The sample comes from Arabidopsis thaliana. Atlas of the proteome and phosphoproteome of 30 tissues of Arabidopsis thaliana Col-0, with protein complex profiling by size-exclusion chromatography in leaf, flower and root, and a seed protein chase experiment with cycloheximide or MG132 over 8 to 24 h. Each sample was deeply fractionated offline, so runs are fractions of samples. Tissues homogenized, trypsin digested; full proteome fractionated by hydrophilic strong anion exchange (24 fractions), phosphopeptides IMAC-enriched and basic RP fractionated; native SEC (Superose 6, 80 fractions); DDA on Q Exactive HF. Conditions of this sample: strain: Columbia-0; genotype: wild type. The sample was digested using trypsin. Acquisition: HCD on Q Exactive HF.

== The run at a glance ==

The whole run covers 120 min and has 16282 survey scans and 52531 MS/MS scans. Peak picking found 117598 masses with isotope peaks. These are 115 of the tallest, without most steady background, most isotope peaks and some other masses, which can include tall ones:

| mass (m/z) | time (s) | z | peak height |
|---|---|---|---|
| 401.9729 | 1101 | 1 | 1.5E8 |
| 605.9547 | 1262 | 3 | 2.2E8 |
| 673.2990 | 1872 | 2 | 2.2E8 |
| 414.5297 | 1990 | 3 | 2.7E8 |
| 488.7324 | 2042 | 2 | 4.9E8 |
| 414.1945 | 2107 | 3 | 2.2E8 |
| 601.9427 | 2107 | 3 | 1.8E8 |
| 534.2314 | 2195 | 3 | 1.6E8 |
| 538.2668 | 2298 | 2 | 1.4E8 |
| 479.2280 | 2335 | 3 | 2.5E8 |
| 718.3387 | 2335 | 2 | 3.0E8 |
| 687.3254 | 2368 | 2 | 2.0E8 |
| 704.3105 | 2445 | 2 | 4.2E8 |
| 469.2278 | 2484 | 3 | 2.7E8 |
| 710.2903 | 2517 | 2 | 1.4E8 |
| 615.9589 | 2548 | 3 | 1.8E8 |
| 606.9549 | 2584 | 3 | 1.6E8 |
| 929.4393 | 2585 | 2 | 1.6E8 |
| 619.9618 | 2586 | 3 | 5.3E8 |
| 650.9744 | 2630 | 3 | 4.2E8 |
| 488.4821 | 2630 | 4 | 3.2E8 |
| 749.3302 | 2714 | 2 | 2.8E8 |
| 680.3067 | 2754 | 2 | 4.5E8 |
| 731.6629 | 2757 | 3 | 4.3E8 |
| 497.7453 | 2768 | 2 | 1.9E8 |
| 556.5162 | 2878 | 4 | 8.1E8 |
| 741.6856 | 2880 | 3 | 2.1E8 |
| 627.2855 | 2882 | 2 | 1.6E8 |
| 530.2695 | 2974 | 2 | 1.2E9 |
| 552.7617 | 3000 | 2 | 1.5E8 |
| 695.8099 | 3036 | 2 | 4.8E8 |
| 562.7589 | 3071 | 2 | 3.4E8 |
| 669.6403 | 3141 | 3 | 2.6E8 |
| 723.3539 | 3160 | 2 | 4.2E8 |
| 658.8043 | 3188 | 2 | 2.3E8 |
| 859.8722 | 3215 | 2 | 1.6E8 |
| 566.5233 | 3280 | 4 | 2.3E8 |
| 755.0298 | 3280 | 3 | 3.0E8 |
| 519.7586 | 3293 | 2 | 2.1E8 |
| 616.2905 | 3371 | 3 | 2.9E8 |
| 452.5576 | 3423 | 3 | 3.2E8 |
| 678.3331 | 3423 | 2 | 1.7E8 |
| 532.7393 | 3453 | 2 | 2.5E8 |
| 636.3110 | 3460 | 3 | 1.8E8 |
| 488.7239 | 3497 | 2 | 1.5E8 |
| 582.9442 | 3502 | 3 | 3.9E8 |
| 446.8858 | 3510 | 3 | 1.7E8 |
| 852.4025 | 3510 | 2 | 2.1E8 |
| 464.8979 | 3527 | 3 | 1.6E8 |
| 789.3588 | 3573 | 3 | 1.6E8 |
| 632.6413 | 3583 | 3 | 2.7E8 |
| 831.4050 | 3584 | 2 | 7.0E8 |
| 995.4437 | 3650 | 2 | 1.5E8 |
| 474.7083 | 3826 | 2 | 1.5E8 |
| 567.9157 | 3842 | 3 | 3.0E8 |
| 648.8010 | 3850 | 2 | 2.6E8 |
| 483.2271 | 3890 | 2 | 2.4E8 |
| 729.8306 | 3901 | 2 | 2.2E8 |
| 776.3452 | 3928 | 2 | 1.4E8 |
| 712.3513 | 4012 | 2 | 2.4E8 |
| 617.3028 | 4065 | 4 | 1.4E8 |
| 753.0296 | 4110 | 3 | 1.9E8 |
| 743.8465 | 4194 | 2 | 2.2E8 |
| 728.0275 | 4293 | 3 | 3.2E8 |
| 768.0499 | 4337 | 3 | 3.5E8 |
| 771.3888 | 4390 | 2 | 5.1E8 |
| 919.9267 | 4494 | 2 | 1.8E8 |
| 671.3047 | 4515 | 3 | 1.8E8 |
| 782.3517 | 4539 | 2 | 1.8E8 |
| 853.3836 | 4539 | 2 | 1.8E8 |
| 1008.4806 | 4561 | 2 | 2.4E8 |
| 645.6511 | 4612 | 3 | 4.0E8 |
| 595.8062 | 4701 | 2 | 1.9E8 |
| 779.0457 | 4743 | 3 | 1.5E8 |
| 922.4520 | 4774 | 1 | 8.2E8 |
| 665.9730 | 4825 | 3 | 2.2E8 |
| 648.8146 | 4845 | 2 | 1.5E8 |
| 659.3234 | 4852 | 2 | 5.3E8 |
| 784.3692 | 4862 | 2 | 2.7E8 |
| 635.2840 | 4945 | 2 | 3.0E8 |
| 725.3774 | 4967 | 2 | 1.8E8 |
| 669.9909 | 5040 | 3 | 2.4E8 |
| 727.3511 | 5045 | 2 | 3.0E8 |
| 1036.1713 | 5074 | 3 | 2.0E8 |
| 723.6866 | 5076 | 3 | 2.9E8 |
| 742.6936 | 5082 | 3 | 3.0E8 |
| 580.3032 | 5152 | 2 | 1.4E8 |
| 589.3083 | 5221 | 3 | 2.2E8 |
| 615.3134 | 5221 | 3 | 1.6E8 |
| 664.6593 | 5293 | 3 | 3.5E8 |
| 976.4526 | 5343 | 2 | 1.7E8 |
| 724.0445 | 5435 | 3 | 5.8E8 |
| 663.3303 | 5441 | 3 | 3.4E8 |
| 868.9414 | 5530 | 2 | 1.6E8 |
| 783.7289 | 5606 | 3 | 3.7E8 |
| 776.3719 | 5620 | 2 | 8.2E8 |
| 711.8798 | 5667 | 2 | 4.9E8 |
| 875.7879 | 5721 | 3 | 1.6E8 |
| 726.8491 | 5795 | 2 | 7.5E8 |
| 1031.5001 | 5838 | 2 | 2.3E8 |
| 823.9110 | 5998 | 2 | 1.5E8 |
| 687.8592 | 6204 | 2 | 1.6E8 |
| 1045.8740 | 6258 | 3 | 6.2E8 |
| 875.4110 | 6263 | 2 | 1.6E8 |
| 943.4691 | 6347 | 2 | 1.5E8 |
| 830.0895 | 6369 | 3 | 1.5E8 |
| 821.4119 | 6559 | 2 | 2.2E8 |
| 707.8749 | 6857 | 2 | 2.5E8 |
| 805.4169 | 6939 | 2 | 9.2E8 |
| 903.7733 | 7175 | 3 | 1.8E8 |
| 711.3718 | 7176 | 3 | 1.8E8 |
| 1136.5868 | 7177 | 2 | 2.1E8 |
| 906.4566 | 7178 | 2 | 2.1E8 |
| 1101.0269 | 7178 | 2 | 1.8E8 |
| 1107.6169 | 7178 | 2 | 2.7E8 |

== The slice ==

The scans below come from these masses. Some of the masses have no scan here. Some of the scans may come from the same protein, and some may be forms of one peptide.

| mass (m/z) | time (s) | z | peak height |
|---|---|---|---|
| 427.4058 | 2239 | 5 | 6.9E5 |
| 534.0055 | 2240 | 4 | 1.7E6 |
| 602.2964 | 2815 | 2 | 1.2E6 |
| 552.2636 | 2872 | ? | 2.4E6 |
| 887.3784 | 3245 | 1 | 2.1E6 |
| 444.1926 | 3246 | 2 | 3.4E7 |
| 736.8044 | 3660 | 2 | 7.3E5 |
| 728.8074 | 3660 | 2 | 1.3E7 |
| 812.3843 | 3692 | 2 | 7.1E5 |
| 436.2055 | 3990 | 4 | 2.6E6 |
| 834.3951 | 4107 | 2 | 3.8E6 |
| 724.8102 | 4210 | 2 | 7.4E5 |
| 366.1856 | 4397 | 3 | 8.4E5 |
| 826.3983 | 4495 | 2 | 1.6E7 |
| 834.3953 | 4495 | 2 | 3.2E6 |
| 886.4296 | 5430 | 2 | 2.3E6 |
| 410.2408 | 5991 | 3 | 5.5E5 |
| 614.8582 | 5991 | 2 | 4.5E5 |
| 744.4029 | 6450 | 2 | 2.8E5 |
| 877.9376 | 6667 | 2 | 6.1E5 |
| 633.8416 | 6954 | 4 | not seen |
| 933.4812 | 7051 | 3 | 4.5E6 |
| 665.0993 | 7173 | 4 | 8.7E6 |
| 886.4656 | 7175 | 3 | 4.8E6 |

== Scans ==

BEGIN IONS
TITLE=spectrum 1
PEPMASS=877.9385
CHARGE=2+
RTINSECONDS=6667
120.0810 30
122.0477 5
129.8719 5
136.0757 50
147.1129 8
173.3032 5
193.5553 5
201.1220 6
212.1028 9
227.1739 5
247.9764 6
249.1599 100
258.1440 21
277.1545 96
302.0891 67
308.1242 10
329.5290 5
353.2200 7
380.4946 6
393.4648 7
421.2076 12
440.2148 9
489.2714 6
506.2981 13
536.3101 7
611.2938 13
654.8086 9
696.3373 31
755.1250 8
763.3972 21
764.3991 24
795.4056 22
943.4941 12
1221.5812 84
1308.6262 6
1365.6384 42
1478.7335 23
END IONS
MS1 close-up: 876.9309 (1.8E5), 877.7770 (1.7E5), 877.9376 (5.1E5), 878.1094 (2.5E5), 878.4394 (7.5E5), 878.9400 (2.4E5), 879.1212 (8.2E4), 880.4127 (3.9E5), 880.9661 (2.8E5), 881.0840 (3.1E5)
Fragment matches: y1 +K 147.11; y4 +FLE 536.31; y5 +C[Carbamidomethyl] 696.34; y6 +V 795.41; y10 1221.58; y10 2+ 611.29; y11 2+ +S 654.81; y12 +G 1365.64; b2 +YL 277.15; y2-H2O 258.14; a2 249.16; internal-LL 227.17; Imm-F 120.08; Imm-Y 136.08
Putative peptide: YLLGSPDDVVC[Carbamidomethyl]FLEK, probability 99%

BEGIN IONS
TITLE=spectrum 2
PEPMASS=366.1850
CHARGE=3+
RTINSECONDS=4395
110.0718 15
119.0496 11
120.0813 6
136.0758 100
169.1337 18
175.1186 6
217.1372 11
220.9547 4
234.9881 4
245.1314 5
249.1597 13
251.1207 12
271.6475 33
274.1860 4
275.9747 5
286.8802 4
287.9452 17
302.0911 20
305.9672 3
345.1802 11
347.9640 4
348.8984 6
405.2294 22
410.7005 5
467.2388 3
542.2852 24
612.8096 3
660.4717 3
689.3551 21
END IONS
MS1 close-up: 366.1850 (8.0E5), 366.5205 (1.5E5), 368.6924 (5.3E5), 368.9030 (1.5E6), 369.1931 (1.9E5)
Fragment matches: y1 +R 175.12; y2 +V 274.19; y3 +M 405.23; y4 +H 542.29; y4 2+ 271.65; y5 +F 689.36; y5 2+ 345.18; y6 2+ +M 410.70; y7 2+ +L 467.24; a2 249.16; internal-LM-CO 217.14; internal-LM 245.13; Imm-H 110.07; Imm-F 120.08; Imm-Y 136.08
Putative peptide: YLMFHMVR, probability 99%

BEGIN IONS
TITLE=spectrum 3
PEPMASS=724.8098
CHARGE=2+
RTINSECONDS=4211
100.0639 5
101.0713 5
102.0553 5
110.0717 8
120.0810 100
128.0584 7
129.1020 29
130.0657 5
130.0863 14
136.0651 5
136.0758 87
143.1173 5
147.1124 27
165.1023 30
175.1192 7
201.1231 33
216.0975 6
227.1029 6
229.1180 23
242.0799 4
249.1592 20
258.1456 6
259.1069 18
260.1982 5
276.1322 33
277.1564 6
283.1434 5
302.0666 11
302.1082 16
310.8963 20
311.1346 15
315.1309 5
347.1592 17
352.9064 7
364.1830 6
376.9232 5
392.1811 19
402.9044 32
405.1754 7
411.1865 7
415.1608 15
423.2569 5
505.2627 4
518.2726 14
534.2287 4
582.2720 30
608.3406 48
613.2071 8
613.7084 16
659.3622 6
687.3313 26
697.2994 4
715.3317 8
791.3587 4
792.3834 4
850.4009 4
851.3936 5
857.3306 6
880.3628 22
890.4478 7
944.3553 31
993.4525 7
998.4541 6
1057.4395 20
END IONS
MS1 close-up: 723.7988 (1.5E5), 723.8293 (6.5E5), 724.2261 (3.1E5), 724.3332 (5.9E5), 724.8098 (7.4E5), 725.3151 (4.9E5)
Fragment matches: y1 +R 175.12; y4 +PYM[Oxidation] 582.27; y5 +D 697.30; y6 +C[Carbamidomethyl] 857.33; y7 +S 944.36; y8 +L 1057.44; b2 +N[Deamidated]L 229.12; b3 +Y 392.18; b4 +L 505.26; y4-CH4SO 518.27; y7-CH4SO 880.36; a2 201.12; a3 364.18; Imm-Y 136.08
Putative peptide: N[Deamidated]LYLSC[Carbamidomethyl]DPYM[Oxidation]R, probability 98%

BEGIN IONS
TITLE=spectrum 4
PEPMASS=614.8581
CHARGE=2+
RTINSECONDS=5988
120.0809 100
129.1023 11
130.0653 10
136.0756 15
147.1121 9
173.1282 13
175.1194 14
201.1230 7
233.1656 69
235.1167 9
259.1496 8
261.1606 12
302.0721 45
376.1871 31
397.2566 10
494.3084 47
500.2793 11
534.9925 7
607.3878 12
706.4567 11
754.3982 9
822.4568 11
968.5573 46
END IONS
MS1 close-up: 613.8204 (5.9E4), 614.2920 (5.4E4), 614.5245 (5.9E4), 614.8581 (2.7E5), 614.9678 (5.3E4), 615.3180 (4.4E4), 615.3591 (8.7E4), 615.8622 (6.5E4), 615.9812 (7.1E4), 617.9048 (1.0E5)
Fragment matches: y1 +K 147.11; y3 +HI 397.26; y4 +P 494.31; y5 +L 607.39; y6 +V 706.46; y8 +DF 968.56; b2 +FL 261.16; b3 +D 376.19; y1-H2O 129.10; a2 233.17; internal-PH 235.12; Imm-F 120.08
Putative peptide: FLDFVLPHIK, probability 99%

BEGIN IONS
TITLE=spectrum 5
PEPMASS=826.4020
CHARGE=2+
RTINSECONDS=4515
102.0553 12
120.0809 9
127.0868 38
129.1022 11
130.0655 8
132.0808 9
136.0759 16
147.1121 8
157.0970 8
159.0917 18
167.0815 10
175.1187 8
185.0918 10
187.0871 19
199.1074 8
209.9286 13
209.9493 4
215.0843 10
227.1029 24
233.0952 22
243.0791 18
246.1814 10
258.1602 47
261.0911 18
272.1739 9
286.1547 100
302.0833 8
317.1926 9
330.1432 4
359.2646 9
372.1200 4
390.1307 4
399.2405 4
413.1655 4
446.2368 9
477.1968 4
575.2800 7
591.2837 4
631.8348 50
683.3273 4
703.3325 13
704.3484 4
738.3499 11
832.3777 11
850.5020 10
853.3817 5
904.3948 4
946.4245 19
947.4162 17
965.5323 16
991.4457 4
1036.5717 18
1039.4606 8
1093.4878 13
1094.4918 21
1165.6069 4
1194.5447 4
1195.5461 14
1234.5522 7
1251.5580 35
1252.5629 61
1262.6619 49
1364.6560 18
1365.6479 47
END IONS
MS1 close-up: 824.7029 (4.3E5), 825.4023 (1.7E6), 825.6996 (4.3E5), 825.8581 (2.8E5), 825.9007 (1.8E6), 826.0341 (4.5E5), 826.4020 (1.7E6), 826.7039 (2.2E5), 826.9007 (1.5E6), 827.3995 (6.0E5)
Fragment matches: y1 +K 147.11; y2 +V 246.18; y3 +I 359.26; y7 850.50; y8 +D 965.53; y9 +A 1036.57; y10 +E 1165.61; y11 +P 1262.66; y11 2+ 631.83; b2 +EM 261.09; b3 +E 390.13; y1-H2O 129.10; b2-H2O 243.08; b3-H2O 372.12; a1 102.06; a2 233.10; internal-PEAD 413.17; Imm-Y 136.08
Putative peptide: EMEPEADTYNIIVK, probability 90%

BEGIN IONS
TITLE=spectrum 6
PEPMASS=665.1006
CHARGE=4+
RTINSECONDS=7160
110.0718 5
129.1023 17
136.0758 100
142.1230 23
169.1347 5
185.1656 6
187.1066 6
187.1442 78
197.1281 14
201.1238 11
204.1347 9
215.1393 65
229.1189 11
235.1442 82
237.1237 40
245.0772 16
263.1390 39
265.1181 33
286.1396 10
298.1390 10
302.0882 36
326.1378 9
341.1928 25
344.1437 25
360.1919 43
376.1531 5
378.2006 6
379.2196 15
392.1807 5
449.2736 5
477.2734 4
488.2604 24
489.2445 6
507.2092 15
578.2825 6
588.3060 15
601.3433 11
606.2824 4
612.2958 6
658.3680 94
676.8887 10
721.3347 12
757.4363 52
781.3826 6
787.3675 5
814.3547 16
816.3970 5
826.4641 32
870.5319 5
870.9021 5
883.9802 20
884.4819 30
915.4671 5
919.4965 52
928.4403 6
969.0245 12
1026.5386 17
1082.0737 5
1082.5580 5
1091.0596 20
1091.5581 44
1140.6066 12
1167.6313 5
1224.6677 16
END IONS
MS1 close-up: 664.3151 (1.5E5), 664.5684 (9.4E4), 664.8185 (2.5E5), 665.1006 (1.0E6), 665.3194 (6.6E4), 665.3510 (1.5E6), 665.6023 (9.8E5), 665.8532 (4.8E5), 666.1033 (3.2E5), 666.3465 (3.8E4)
Fragment matches: y2 +GK 204.13; y3 +H 341.19; y4 +F 488.26; y5 +L 601.34; y5 3+ 201.12; y6 +G 658.37; y7 +V 757.44; y7 2+ 379.22; y8 +L 870.53; y11 +PEA 1167.63; y12 +G 1224.67; y13 2+ +K 676.89; y16 2+ +GLE 826.46; y17 2+ +D 883.98; y18 2+ +A 919.50; y19 2+ +V 969.02; y20 2+ +D 1026.54; y21 2+ +E 1091.06; y22 2+ +V 1140.61; b2 +IT 215.14; b3 +Y 378.20; b4 +V 477.27; b6 +ED 721.33; y1-H2O 129.10; y2-NH3 187.11; y21-H2O 2+ 1082.07; y21-NH3 2+ 1082.56; b2-H2O 197.13; b3-H2O 360.19; b5-H2O 588.31; a2 187.14; a4 449.27; internal-VE 229.12; internal-YV-CO 235.14; internal-TY-CO 237.12; internal-ED 245.08; internal-YV 263.14; internal-TY 265.12; internal-DVA 286.14; internal-PEA 298.14; internal-VED-H2O 326.14; internal-VED 344.14; internal-YVE 392.18; internal-YVED 507.21; Imm-H 110.07; Imm-Y 136.08; y17 2+ M+1 884.48; y21 2+ M+1 1091.56
Putative peptide: ITYVEDVADGLEKGPEALVGLFHGK, probability 99%

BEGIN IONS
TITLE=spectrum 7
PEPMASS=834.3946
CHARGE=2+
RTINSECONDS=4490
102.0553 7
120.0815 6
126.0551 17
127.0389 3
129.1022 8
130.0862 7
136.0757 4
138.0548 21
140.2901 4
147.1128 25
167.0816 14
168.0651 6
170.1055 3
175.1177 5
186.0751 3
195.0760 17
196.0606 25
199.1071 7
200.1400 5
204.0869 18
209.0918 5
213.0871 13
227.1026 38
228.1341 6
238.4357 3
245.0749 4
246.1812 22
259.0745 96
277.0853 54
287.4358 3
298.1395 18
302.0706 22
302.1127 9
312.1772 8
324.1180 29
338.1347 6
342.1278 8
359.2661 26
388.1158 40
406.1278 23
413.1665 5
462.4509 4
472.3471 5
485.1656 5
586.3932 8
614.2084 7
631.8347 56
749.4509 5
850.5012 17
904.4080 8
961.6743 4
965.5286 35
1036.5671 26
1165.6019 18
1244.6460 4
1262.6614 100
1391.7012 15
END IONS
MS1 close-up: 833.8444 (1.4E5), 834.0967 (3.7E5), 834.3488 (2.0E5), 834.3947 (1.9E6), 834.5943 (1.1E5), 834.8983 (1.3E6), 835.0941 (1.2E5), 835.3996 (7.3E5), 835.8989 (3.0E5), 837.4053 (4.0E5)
Relative to scan 5, this peptide measures about 15.99 Da heavier. Recurring here: scan 5's y2, y3, y7, y8, y9, y10, y11 and y11 2+.
Fragment matches: y1 +K 147.11; y2 +V 246.18; y3 +I 359.27; y4 +I 472.35; y5 +N 586.39; y6 +Y 749.45; y7 +T 850.50; y8 +D 965.53; y9 +A 1036.57; y10 +E 1165.60; y11 +P 1262.66; y11 2+ 631.83; y12 +E 1391.70; b2 +EM[Oxidation] 277.09; b3 +E 406.13; y1-H2O 129.10; y1-NH3 130.09; y11-H2O 1244.65; b2-CH4SO 213.09; b2-H2O 259.07; b3-CH4SO 342.13; b3-H2O 388.12; b4-H2O 485.17; b5-H2O 614.21; a1 102.06; internal-EP-CO 199.11; internal-NI-CO 200.14; internal-EP-H2O 209.09; internal-EP 227.10; internal-NI 228.13; internal-PEA 298.14; internal-PEAD 413.17; Imm-Y 136.08
Putative peptide: EM[Oxidation]EPEADTYNIIVK, probability 99%

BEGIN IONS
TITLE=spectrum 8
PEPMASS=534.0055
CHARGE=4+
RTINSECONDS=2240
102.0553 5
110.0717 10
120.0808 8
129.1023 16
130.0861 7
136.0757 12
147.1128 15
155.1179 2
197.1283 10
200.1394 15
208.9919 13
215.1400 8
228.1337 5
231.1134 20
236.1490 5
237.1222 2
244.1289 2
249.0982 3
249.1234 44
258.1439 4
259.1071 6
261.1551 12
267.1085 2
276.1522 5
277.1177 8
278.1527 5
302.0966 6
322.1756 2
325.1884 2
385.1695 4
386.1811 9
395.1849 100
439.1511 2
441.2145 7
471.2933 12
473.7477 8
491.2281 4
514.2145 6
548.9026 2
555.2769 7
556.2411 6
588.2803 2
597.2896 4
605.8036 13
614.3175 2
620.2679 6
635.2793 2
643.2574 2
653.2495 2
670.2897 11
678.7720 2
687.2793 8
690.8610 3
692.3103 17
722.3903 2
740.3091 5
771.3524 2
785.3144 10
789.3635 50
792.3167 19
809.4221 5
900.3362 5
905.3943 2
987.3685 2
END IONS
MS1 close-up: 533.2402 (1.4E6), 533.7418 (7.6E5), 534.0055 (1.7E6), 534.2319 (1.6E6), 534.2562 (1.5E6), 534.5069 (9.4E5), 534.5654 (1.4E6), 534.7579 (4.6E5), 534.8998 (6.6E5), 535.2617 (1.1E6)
Fragment matches: y1 +K 147.11; y2 +N 261.16; y4 +PI 471.29; y4 2+ 236.15; y6 +HN 722.39; y7 +S 809.42; y8 2+ +H 473.75; y9 2+ +Y 555.28; y10 2+ +T 605.80; y12 2+ +GI 690.86; y15 4+ +HEN[Deamidated] 441.21; y1-H2O 129.10; y1-NH3 130.09; y2-NH3 244.13; y10-NH3 2+ 597.29; b4-H2O 491.23; b5-H2O 620.27; b7-H2O 792.32; b8-H2O 905.39; a1 102.06; a2 215.14; internal-EN[Deamidated]G 302.10; internal-NPI 325.19; Imm-H 110.07; Imm-Y 136.08
Putative peptide: EIEHEN[Deamidated]GITYHSHNPINK, probability 90%

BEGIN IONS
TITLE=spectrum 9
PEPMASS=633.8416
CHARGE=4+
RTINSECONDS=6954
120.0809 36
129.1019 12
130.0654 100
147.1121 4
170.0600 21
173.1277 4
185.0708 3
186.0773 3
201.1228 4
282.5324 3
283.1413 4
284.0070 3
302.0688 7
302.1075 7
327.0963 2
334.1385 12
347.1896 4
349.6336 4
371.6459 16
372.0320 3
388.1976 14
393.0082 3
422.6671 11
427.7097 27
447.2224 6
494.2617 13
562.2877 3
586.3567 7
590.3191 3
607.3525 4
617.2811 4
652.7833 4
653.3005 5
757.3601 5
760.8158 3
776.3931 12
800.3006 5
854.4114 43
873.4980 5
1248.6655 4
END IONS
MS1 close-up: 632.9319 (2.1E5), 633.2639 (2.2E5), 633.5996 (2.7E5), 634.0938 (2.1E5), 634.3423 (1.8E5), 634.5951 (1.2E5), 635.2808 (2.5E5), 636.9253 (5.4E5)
Fragment matches: y7 757.36; y8 +P 854.41; y8 2+ 427.71; b6 586.36; b9 +ISS 873.50; internal-DFA 334.14; internal-LDFA 447.22; Imm-F 120.08
Putative peptide: KLTGSVISSFLDFALVPGSEAHTR, probability 60%; another sequence or form, probability 40%

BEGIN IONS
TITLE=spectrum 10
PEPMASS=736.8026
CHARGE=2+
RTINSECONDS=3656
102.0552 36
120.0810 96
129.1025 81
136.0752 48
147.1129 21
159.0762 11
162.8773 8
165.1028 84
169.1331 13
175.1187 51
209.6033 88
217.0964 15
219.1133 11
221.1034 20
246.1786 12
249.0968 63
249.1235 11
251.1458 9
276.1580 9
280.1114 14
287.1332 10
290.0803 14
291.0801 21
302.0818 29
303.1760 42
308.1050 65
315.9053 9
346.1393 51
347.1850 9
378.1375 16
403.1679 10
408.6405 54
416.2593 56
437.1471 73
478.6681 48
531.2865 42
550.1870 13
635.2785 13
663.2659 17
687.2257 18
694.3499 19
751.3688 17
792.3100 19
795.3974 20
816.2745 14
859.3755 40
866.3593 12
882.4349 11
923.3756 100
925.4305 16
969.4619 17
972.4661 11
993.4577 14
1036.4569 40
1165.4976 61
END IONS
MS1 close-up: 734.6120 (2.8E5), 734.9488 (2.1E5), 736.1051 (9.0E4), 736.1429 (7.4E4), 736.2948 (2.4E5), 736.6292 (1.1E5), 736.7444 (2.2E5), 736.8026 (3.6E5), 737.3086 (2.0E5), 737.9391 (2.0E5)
Fragment matches: y1 +K 147.11; y2 +E 276.16; y7 866.36; y8 +G 923.38; y9 +L 1036.46; y10 +E 1165.50; y11 2+ +C[Carbamidomethyl] 663.27; b2 +FC[Carbamidomethyl] 308.11; b3 +E 437.15; y1-H2O 129.10; y8-CH4SO 859.38; a2 280.11; Imm-E 102.06; Imm-F 120.08
Putative peptide: FC[Carbamidomethyl]ELGEM[Oxidation]ENAEK, probability 99%

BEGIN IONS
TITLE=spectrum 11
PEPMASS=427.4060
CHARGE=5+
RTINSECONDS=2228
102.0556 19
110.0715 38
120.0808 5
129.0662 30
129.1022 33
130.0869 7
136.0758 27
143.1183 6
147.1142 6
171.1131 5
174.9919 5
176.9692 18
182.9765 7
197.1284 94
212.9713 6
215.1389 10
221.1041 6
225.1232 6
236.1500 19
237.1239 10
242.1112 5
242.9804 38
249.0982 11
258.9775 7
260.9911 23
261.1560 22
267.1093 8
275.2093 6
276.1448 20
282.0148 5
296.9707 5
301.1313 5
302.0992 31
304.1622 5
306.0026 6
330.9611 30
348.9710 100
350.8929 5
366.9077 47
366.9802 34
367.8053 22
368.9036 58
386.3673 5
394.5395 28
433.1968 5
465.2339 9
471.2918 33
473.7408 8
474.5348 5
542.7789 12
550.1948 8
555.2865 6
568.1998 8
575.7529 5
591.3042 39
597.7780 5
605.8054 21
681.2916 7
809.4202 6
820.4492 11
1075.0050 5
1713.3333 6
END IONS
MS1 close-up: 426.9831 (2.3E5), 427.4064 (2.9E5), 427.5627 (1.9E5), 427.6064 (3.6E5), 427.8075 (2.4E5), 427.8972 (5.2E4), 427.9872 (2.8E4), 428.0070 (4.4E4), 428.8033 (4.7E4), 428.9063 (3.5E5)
Same neutral mass as scan 8, in a different charge state and at about the same time. Recurring here: that scan's y1, y2, y4, y4 2+, y7, y8 2+, y9 2+ and y10 2+.
Fragment matches: y1 +K 147.11; y2 +N 261.16; y4 +PI 471.29; y4 2+ 236.15; y7 +SHN 809.42; y8 2+ +H 473.74; y9 2+ +Y 555.29; y10 2+ +T 605.81; y1-H2O 129.10; y1-NH3 130.09; y8-NH3 2+ 465.23; b2-H2O 225.12; a1 102.06; a2 215.14; internal-EN[Deamidated]G 302.10; Imm-H 110.07; Imm-Y 136.08
Putative peptide: EIEHEN[Deamidated]GITYHSHNPINK, probability 90%

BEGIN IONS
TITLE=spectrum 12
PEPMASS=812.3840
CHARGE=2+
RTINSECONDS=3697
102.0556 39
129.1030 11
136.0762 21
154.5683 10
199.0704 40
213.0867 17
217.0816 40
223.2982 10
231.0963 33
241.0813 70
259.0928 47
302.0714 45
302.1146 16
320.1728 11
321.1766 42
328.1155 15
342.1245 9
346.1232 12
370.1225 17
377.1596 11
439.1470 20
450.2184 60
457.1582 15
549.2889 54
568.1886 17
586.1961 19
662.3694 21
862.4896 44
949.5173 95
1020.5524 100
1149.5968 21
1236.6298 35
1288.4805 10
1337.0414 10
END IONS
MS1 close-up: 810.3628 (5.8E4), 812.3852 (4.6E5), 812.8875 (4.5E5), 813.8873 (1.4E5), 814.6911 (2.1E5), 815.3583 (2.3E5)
Fragment matches: y3 +SSK 321.18; y4 +E 450.22; y5 +V 549.29; y6 +L 662.37; y8 +SL 862.49; y9 +S 949.52; y10 +A 1020.55; y11 +E 1149.60; y12 +S 1236.63; b2 +EE 259.09; y1-H2O 129.10; b2-H2O 241.08; b3-H2O 370.12; b4-H2O 457.16; b5-H2O 586.20; a1 102.06; a2 231.10; internal-ES-H2O 199.07; internal-ES 217.08; internal-EES-H2O 328.12; internal-EES 346.12
Putative peptide: EEESEASSLLVESSK, probability 99%

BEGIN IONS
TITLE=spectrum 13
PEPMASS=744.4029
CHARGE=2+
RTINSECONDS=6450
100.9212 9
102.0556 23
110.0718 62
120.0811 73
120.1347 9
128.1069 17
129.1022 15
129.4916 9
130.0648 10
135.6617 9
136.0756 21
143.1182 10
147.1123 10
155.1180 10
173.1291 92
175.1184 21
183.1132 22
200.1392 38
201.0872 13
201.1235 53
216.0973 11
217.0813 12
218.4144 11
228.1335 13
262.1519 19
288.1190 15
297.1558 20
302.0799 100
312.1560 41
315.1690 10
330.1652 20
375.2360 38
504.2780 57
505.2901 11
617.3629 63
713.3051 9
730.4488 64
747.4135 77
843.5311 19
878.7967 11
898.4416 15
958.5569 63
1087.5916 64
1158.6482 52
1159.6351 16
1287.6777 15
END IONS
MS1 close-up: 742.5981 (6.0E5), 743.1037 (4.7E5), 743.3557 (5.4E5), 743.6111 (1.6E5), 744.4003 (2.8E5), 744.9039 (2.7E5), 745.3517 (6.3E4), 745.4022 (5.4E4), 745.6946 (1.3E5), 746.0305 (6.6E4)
Fragment matches: y1 +R 175.12; y2 +S 262.15; y3 +I 375.24; y4 +E 504.28; y5 +L 617.36; y6 +L 730.45; y7 +L 843.53; y8 +D 958.56; y9 +E 1087.59; y10 +A 1158.65; y11 +E 1287.68; b2 +LS 201.12; b3 +E 330.17; b2-H2O 183.11; b3-H2O 312.16; a2 173.13; internal-EA 201.09; internal-SE 217.08; internal-SEA 288.12; Imm-E 102.06
Putative peptide: LSEAEDLLLEISR, probability 99%

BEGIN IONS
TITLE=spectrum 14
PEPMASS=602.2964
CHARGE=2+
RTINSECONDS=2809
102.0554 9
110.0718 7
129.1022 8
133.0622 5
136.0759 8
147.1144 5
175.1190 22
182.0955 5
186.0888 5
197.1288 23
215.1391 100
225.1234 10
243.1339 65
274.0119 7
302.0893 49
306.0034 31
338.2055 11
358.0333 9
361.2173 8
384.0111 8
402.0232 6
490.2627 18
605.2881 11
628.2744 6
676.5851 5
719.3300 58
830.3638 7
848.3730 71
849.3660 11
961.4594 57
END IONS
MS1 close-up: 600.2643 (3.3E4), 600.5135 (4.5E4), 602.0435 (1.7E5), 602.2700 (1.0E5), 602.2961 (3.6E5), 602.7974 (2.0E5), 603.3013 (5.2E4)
Fragment matches: y1 +R 175.12; y3 +SV 361.22; y4 +E 490.26; y5 +D 605.29; y6 +N 719.33; y7 +E 848.37; y8 +L 961.46; b2 +EL 243.13; y7-H2O 830.36; b2-H2O 225.12; b3-H2O 338.21; a1 102.06; a2 215.14
Putative peptide: ELLENDESVR, probability 99%

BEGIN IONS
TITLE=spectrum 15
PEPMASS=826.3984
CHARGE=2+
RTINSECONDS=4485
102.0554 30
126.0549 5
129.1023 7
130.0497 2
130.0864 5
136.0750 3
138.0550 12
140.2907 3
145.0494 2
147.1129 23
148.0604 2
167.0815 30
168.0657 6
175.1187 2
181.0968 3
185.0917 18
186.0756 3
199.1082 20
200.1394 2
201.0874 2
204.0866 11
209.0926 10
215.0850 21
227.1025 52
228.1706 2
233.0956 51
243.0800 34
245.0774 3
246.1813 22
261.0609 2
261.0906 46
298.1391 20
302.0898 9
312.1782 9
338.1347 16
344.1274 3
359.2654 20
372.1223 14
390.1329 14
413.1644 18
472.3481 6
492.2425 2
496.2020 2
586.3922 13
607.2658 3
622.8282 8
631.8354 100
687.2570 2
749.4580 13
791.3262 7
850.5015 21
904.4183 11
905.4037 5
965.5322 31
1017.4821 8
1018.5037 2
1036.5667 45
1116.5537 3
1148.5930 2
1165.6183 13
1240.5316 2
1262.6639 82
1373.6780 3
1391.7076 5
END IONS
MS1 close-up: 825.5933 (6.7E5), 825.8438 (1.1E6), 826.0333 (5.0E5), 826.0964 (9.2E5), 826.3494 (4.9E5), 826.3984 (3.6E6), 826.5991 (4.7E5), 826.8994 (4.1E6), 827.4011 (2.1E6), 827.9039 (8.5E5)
The same precursor as scan 5. The peaks in common include that scan's y2, y3, y7, y8, y9, y10, y11 and y11 2+.
Fragment matches: y1 +K 147.11; y2 +V 246.18; y3 +I 359.27; y4 +I 472.35; y5 +N 586.39; y6 +Y 749.46; y7 +T 850.50; y8 +D 965.53; y9 +A 1036.57; y10 +E 1165.62; y11 +P 1262.66; y11 2+ 631.84; y12 +E 1391.71; b2 +EM 261.09; b3 +E 390.13; y1-H2O 129.10; y1-NH3 130.09; y2-H2O 228.17; y10-NH3 1148.59; y11-H2O 2+ 622.83; b2-H2O 243.08; b3-H2O 372.12; a1 102.06; a2 233.10; internal-EP-CO 199.11; internal-EA 201.09; internal-EP-H2O 209.09; internal-EP 227.10; internal-PEA 298.14; internal-PEAD 413.16; internal-TYNI 492.24; Imm-Y 136.08
Putative peptide: EMEPEADTYNIIVK, probability 99%

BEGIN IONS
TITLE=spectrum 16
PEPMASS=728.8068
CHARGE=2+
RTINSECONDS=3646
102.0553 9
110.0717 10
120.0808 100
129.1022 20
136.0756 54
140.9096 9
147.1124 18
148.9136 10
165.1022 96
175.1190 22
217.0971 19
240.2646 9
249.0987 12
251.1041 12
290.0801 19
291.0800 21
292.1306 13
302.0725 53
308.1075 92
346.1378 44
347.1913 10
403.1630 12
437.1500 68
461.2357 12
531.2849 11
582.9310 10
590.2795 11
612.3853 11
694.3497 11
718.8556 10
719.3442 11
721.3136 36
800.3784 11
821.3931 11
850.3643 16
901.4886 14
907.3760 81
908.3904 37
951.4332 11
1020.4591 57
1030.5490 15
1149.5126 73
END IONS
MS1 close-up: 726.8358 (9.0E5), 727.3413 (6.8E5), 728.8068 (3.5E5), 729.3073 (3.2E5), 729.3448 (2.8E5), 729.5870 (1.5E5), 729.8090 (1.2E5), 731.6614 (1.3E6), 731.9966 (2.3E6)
Against scan 10, this peptide measures about 15.99 Da lighter. Recurring here: that scan's b2, b3 and y1. Moved by the same mass: that scan's y7 to 850.36, y8 to 907.38, y9 to 1020.46, y10 to 1149.51.
Fragment matches: y1 +K 147.11; y3 +AE 347.19; y4 +N 461.24; y5 +E 590.28; y6 +M 721.31; y7 +E 850.36; y8 +G 907.38; y9 +L 1020.46; y10 +E 1149.51; b2 +FC[Carbamidomethyl] 308.11; b3 +E 437.15; y1-H2O 129.10; internal-C[Carbamidomethyl]E 290.08; internal-C[Carbamidomethyl]EL 403.16; Imm-E 102.06; Imm-F 120.08
Putative peptide: FC[Carbamidomethyl]ELGEMENAEK, probability 99%

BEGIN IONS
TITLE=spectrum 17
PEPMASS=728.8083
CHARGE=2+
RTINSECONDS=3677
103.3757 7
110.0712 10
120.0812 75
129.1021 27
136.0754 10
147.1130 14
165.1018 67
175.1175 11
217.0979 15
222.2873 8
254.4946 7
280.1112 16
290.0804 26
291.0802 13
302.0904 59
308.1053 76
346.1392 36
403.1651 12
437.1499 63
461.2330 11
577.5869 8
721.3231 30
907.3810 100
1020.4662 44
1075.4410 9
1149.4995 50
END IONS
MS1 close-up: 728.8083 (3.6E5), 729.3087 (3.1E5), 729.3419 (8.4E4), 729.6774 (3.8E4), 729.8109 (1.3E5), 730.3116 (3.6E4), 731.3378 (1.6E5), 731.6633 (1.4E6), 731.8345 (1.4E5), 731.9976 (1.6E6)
The same precursor as scan 16. Recurring here: scan 16's b2, b3, y1, y4, y6, y8, y9 and y10.
Fragment matches: y1 +K 147.11; y4 +NAE 461.23; y6 +ME 721.32; y8 +GE 907.38; y9 +L 1020.47; y10 +E 1149.50; b2 +FC[Carbamidomethyl] 308.11; b3 +E 437.15; y1-H2O 129.10; a2 280.11; internal-C[Carbamidomethyl]E 290.08; internal-C[Carbamidomethyl]EL 403.17; Imm-F 120.08
Putative peptide: FC[Carbamidomethyl]ELGEMENAEK, probability 99%

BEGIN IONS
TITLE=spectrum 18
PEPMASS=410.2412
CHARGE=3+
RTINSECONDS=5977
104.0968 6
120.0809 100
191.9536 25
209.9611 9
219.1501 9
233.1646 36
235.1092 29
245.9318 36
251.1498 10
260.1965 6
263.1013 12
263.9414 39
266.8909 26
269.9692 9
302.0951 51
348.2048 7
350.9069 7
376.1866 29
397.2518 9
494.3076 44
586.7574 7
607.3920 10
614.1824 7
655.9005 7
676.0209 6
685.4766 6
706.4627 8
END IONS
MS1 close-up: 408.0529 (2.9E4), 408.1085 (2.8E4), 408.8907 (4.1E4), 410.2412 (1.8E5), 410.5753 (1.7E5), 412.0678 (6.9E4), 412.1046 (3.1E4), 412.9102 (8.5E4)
Same neutral mass as scan 4, at another charge and at about the same time. Shared peaks include scan 4's b3, y3, y4, y5 and y6.
Fragment matches: y2 +IK 260.20; y3 +H 397.25; y4 +P 494.31; y5 +L 607.39; y6 +V 706.46; b3 +FLD 376.19; a2 233.16; internal-DF-CO 235.11; internal-HI 251.15; internal-DF 263.10; internal-LPH 348.20; Imm-F 120.08
Putative peptide: FLDFVLPHIK, probability 99%

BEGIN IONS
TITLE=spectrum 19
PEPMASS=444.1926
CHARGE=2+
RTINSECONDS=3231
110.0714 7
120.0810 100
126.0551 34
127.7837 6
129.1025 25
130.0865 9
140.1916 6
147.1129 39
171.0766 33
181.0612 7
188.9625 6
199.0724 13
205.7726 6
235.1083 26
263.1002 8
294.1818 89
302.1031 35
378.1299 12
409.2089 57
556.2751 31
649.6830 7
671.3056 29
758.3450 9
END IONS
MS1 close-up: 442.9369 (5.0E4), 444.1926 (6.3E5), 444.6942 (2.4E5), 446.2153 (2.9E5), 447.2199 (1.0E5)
Fragment matches: y1 +K 147.11; y2 +F 294.18; y3 +D 409.21; y4 +F 556.28; y5 +D 671.31; y1-H2O 129.10; y1-NH3 130.09; b2-H2O 199.07; internal-DFD 378.13; Imm-F 120.08
Putative peptide: ESDFDFK, probability 99%

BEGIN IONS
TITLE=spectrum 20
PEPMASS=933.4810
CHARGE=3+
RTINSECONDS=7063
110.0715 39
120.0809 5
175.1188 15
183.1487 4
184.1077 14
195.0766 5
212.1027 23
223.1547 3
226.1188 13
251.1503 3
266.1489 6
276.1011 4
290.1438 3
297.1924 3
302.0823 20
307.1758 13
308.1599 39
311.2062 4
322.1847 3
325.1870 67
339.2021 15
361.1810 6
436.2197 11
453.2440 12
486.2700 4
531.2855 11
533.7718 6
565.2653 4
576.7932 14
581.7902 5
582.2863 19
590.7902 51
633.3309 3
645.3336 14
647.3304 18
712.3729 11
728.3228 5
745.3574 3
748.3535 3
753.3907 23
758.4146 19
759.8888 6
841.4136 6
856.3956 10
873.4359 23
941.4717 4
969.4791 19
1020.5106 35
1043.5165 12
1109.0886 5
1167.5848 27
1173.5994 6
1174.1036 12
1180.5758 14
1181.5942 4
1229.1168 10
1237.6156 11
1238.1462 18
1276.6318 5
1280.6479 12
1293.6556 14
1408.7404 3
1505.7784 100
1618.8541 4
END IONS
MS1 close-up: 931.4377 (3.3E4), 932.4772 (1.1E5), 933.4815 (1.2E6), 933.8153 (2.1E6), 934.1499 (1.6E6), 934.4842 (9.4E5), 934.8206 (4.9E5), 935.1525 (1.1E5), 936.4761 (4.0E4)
Fragment matches: y1 +R 175.12; y2 +D 290.14; y3 +A 361.18; y5 +GI 531.29; y5 2+ 266.15; y6 +N 645.33; y7 +L 758.41; y8 +D 873.44; y9 +F 1020.51; y10 +F 1167.58; y11 +L 1280.65; y13 +GA 1408.74; y14 +P 1505.78; y14 2+ 753.39; y15 +I 1618.85; y20 2+ 1109.09; y21 2+ +E 1173.60; y22 2+ +Q 1237.62; b2 +NP 212.10; b3 +I 325.19; b4 +Q 453.24; b5 +E 582.29; b6 +Y 745.36; b9 +QVA 1043.52; b10 +H 1180.58; b10 2+ 590.79; b11 +I 1293.66; b11 2+ 647.33; b14 2+ +PGA 759.89; y22-NH3 2+ 1229.12; b2-NH3 195.08; b3-H2O 307.18; b3-NH3 308.16; b4-NH3 436.22; b5-NH3 565.27; b6-NH3 728.32; b7-NH3 856.40; b10-H2O 2+ 581.79; b11-NH3 1276.63; a2 184.11; a3 297.19; internal-HI-CO 223.15; internal-PGA 226.12; internal-HI 251.15; internal-AHI 322.18; internal-PIQ 339.20; internal-PGALF 486.27; Imm-H 110.07; Imm-F 120.08; y21 2+ M+1 1174.10
Putative peptide: NPIQEYQVAHIPGALFFDLNGIADR, probability 99%

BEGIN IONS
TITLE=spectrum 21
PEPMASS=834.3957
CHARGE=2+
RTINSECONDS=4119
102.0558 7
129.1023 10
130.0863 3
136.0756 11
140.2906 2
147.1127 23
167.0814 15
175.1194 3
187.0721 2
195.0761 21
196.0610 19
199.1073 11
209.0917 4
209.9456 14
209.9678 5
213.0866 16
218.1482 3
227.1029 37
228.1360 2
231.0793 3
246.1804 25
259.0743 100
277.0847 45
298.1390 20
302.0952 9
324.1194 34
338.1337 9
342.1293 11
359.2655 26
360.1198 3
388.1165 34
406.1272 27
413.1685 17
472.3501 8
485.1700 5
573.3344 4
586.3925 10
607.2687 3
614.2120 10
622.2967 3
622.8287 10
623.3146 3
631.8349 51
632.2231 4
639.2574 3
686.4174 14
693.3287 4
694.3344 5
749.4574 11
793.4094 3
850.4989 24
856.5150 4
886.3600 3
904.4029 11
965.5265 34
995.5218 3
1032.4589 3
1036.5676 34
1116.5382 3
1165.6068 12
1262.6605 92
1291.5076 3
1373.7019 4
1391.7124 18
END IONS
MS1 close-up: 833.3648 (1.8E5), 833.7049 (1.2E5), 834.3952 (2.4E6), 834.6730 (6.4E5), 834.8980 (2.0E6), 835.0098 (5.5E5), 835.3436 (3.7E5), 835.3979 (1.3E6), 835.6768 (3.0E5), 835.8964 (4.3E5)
Same precursor as scan 7, but 6 min earlier. Recurring here: that scan's y6, y7, y8, y9, y10, y11, y11 2+ and y12.
Fragment matches: y1 +K 147.11; y2 +V 246.18; y3 +I 359.27; y4 +I 472.35; y5 +N 586.39; y6 +Y 749.46; y7 +T 850.50; y8 +D 965.53; y9 +A 1036.57; y10 +E 1165.61; y11 +P 1262.66; y11 2+ 631.83; y12 +E 1391.71; b2 +EM[Oxidation] 277.08; b3 +E 406.13; b5 +PE 632.22; y1-H2O 129.10; y1-NH3 130.09; y11-H2O 2+ 622.83; y11-NH3 2+ 623.31; y12-H2O 1373.70; b2-CH4SO 213.09; b2-H2O 259.07; b3-CH4SO 342.13; b3-H2O 388.12; b4-H2O 485.17; b5-H2O 614.21; b6-CH4SO 639.26; b11-H2O 1291.51; a1 102.06; internal-AD 187.07; internal-EP-CO 199.11; internal-EP-H2O 209.09; internal-EP 227.10; internal-NI 228.14; internal-PEA 298.14; internal-PEAD 413.17; Imm-Y 136.08
Putative peptide: EM[Oxidation]EPEADTYNIIVK, probability 99%

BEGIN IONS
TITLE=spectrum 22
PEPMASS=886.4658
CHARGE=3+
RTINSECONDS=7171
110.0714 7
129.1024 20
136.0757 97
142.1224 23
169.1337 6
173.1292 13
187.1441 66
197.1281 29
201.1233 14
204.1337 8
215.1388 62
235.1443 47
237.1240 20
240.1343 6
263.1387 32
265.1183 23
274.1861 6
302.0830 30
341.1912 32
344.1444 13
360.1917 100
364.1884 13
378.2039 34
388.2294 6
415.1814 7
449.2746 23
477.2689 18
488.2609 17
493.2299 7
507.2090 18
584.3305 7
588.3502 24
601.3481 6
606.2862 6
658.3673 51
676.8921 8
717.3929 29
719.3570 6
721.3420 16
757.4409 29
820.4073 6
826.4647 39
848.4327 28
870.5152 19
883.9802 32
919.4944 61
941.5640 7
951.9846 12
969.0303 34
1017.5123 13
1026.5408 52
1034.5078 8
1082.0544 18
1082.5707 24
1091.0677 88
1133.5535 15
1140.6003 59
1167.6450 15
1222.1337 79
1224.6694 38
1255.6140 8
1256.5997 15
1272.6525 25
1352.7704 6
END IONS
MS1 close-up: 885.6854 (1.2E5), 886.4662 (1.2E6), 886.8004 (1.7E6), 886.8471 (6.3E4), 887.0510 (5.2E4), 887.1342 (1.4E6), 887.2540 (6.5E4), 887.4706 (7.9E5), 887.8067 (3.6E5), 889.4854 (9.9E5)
Same neutral mass as scan 6, at another charge and at about the same time. Recurring here: that scan's y13 2+, y16 2+, y17 2+, y18 2+, y19 2+, y20 2+, y21 2+ and y22 2+.
Fragment matches: y2 +GK 204.13; y3 +H 341.19; y4 +F 488.26; y5 +L 601.35; y6 +G 658.37; y7 +V 757.44; y8 +L 870.52; y9 +A 941.56; y11 +PE 1167.65; y11 2+ 584.33; y12 +G 1224.67; y13 +K 1352.77; y13 2+ 676.89; y16 2+ +GLE 826.46; y17 2+ +D 883.98; y18 2+ +A 919.49; y19 2+ +V 969.03; y20 2+ +D 1026.54; y21 2+ +E 1091.07; y22 2+ +V 1140.60; y23 2+ +Y 1222.13; y24 2+ +T 1272.65; b2 +IT 215.14; b3 +Y 378.20; b4 +V 477.27; b6 +ED 721.34; b7 +V 820.41; y1-H2O 129.10; y21-H2O 2+ 1082.05; b2-H2O 197.13; b3-H2O 360.19; a2 187.14; a4 449.27; internal-YV-CO 235.14; internal-TY-CO 237.12; internal-YV 263.14; internal-TY 265.12; internal-VED 344.14; internal-TYV 364.19; internal-EDVA 415.18; internal-TYVE 493.23; internal-YVED 507.21; Imm-H 110.07; Imm-Y 136.08
Putative peptide: ITYVEDVADGLEKGPEALVGLFHGK, probability 99%

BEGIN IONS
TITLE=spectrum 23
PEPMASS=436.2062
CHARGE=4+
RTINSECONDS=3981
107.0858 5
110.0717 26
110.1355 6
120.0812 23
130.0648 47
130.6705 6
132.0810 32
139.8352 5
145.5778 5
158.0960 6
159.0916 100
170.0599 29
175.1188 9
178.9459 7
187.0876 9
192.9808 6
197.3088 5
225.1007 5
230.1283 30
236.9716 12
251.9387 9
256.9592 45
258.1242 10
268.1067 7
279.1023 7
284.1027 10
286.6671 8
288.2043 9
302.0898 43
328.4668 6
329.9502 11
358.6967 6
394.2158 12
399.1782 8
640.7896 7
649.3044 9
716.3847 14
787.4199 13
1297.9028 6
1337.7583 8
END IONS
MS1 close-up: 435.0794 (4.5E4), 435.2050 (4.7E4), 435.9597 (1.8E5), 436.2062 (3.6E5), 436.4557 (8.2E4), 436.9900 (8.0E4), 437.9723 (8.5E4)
Fragment matches: y1 +R 175.12; y2 +L 288.20; y4 2+ +HF 286.67; y6 +GS 716.38; y6 2+ 358.70; y7 +A 787.42; y7 2+ 394.22; y12 2+ 649.30; b2 +WA 258.12; y12-NH3 2+ 640.79; a2 230.13; internal-SH 225.10; Imm-H 110.07; Imm-F 120.08; Imm-W 159.09
Putative peptide: WAWNGDSHAGSHFLR at M+1, probability 99%

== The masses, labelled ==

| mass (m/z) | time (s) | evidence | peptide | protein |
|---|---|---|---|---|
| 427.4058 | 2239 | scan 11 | EIEHEN[Deamidated]GITYHSHNPINK | ECAP |
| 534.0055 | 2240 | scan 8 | EIEHEN[Deamidated]GITYHSHNPINK | ECAP |
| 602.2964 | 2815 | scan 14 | ELLENDESVR | ECAP |
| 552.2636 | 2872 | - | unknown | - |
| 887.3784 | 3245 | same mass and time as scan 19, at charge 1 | ESDFDFK | 2-alkenal reductase [NAD(P)(+)] (Q9LFK2) |
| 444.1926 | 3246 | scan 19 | ESDFDFK | 2-alkenal reductase [NAD(P)(+)] (Q9LFK2) |
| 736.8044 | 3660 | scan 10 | FC[Carbamidomethyl]ELGEM[Oxidation]ENAEK | At5g12100 |
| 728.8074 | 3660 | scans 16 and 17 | FC[Carbamidomethyl]ELGEMENAEK | At5g12100 |
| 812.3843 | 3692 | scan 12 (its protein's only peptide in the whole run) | EEESEASSLLVESSK | GATA27 (rests on one peptide) |
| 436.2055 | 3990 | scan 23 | WAWNGDSHAGSHFLR at M+1 | ECAP |
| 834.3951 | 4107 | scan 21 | EM[Oxidation]EPEADTYNIIVK | At5g12100 |
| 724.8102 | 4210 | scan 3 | N[Deamidated]LYLSC[Carbamidomethyl]DPYM[Oxidation]R | 2-alkenal reductase [NAD(P)(+)] (Q9LFK2) (or a close relative) |
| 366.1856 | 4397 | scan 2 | YLMFHMVR | Uncharacterized protein AT4g22290 (O49634) |
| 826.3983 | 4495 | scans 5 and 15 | EMEPEADTYNIIVK | At5g12100 |
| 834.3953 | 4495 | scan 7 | EM[Oxidation]EPEADTYNIIVK | At5g12100 |
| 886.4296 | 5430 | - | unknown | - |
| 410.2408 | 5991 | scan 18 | FLDFVLPHIK | 2-alkenal reductase [NAD(P)(+)] (Q9LFK2) |
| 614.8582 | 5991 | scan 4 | FLDFVLPHIK | 2-alkenal reductase [NAD(P)(+)] (Q9LFK2) |
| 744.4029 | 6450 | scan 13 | LSEAEDLLLEISR | At5g12100 |
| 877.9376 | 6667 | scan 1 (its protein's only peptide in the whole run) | YLLGSPDDVVC[Carbamidomethyl]FLEK | TPS1 (rests on one peptide) |
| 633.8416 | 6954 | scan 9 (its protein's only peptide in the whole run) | KLTGSVISSFLDFALVPGSEAHTR (uncertain) | RPN3B, if the peptide is right (rests on one peptide) |
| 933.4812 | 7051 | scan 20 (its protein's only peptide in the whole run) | NPIQEYQVAHIPGALFFDLNGIADR | STR2 (rests on one peptide) |
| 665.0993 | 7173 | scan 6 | ITYVEDVADGLEKGPEALVGLFHGK | 2-alkenal reductase [NAD(P)(+)] (Q9LFK2) |
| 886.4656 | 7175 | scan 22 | ITYVEDVADGLEKGPEALVGLFHGK | 2-alkenal reductase [NAD(P)(+)] (Q9LFK2) |

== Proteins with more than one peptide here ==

- Scans 3, 4, 6, 18, 19 and 22: 4 peptides of 2-alkenal reductase [NAD(P)(+)] (F2K13_150, Q9LFK2). These scans cover residues 20-26, 45-55, 309-318 and 322-346 of its 358 residues. 1 of the peptides could also come from a close relative.
- Scans 5, 7, 10, 13, 15, 16, 17 and 21: 3 peptides of Pentatricopeptide repeat-containing protein At5g12100, mitochondrial (At5g12100, Q9FMQ1). These scans cover residues 434-445, 580-592 and 730-743 of its 816 residues.
- Scans 8, 11, 14 and 23: 3 peptides of Uncharacterized protein F9D24.20 (ECAP, Q9M2K5). These scans cover residues 219-228, 413-427 and 543-560 of its 784 residues.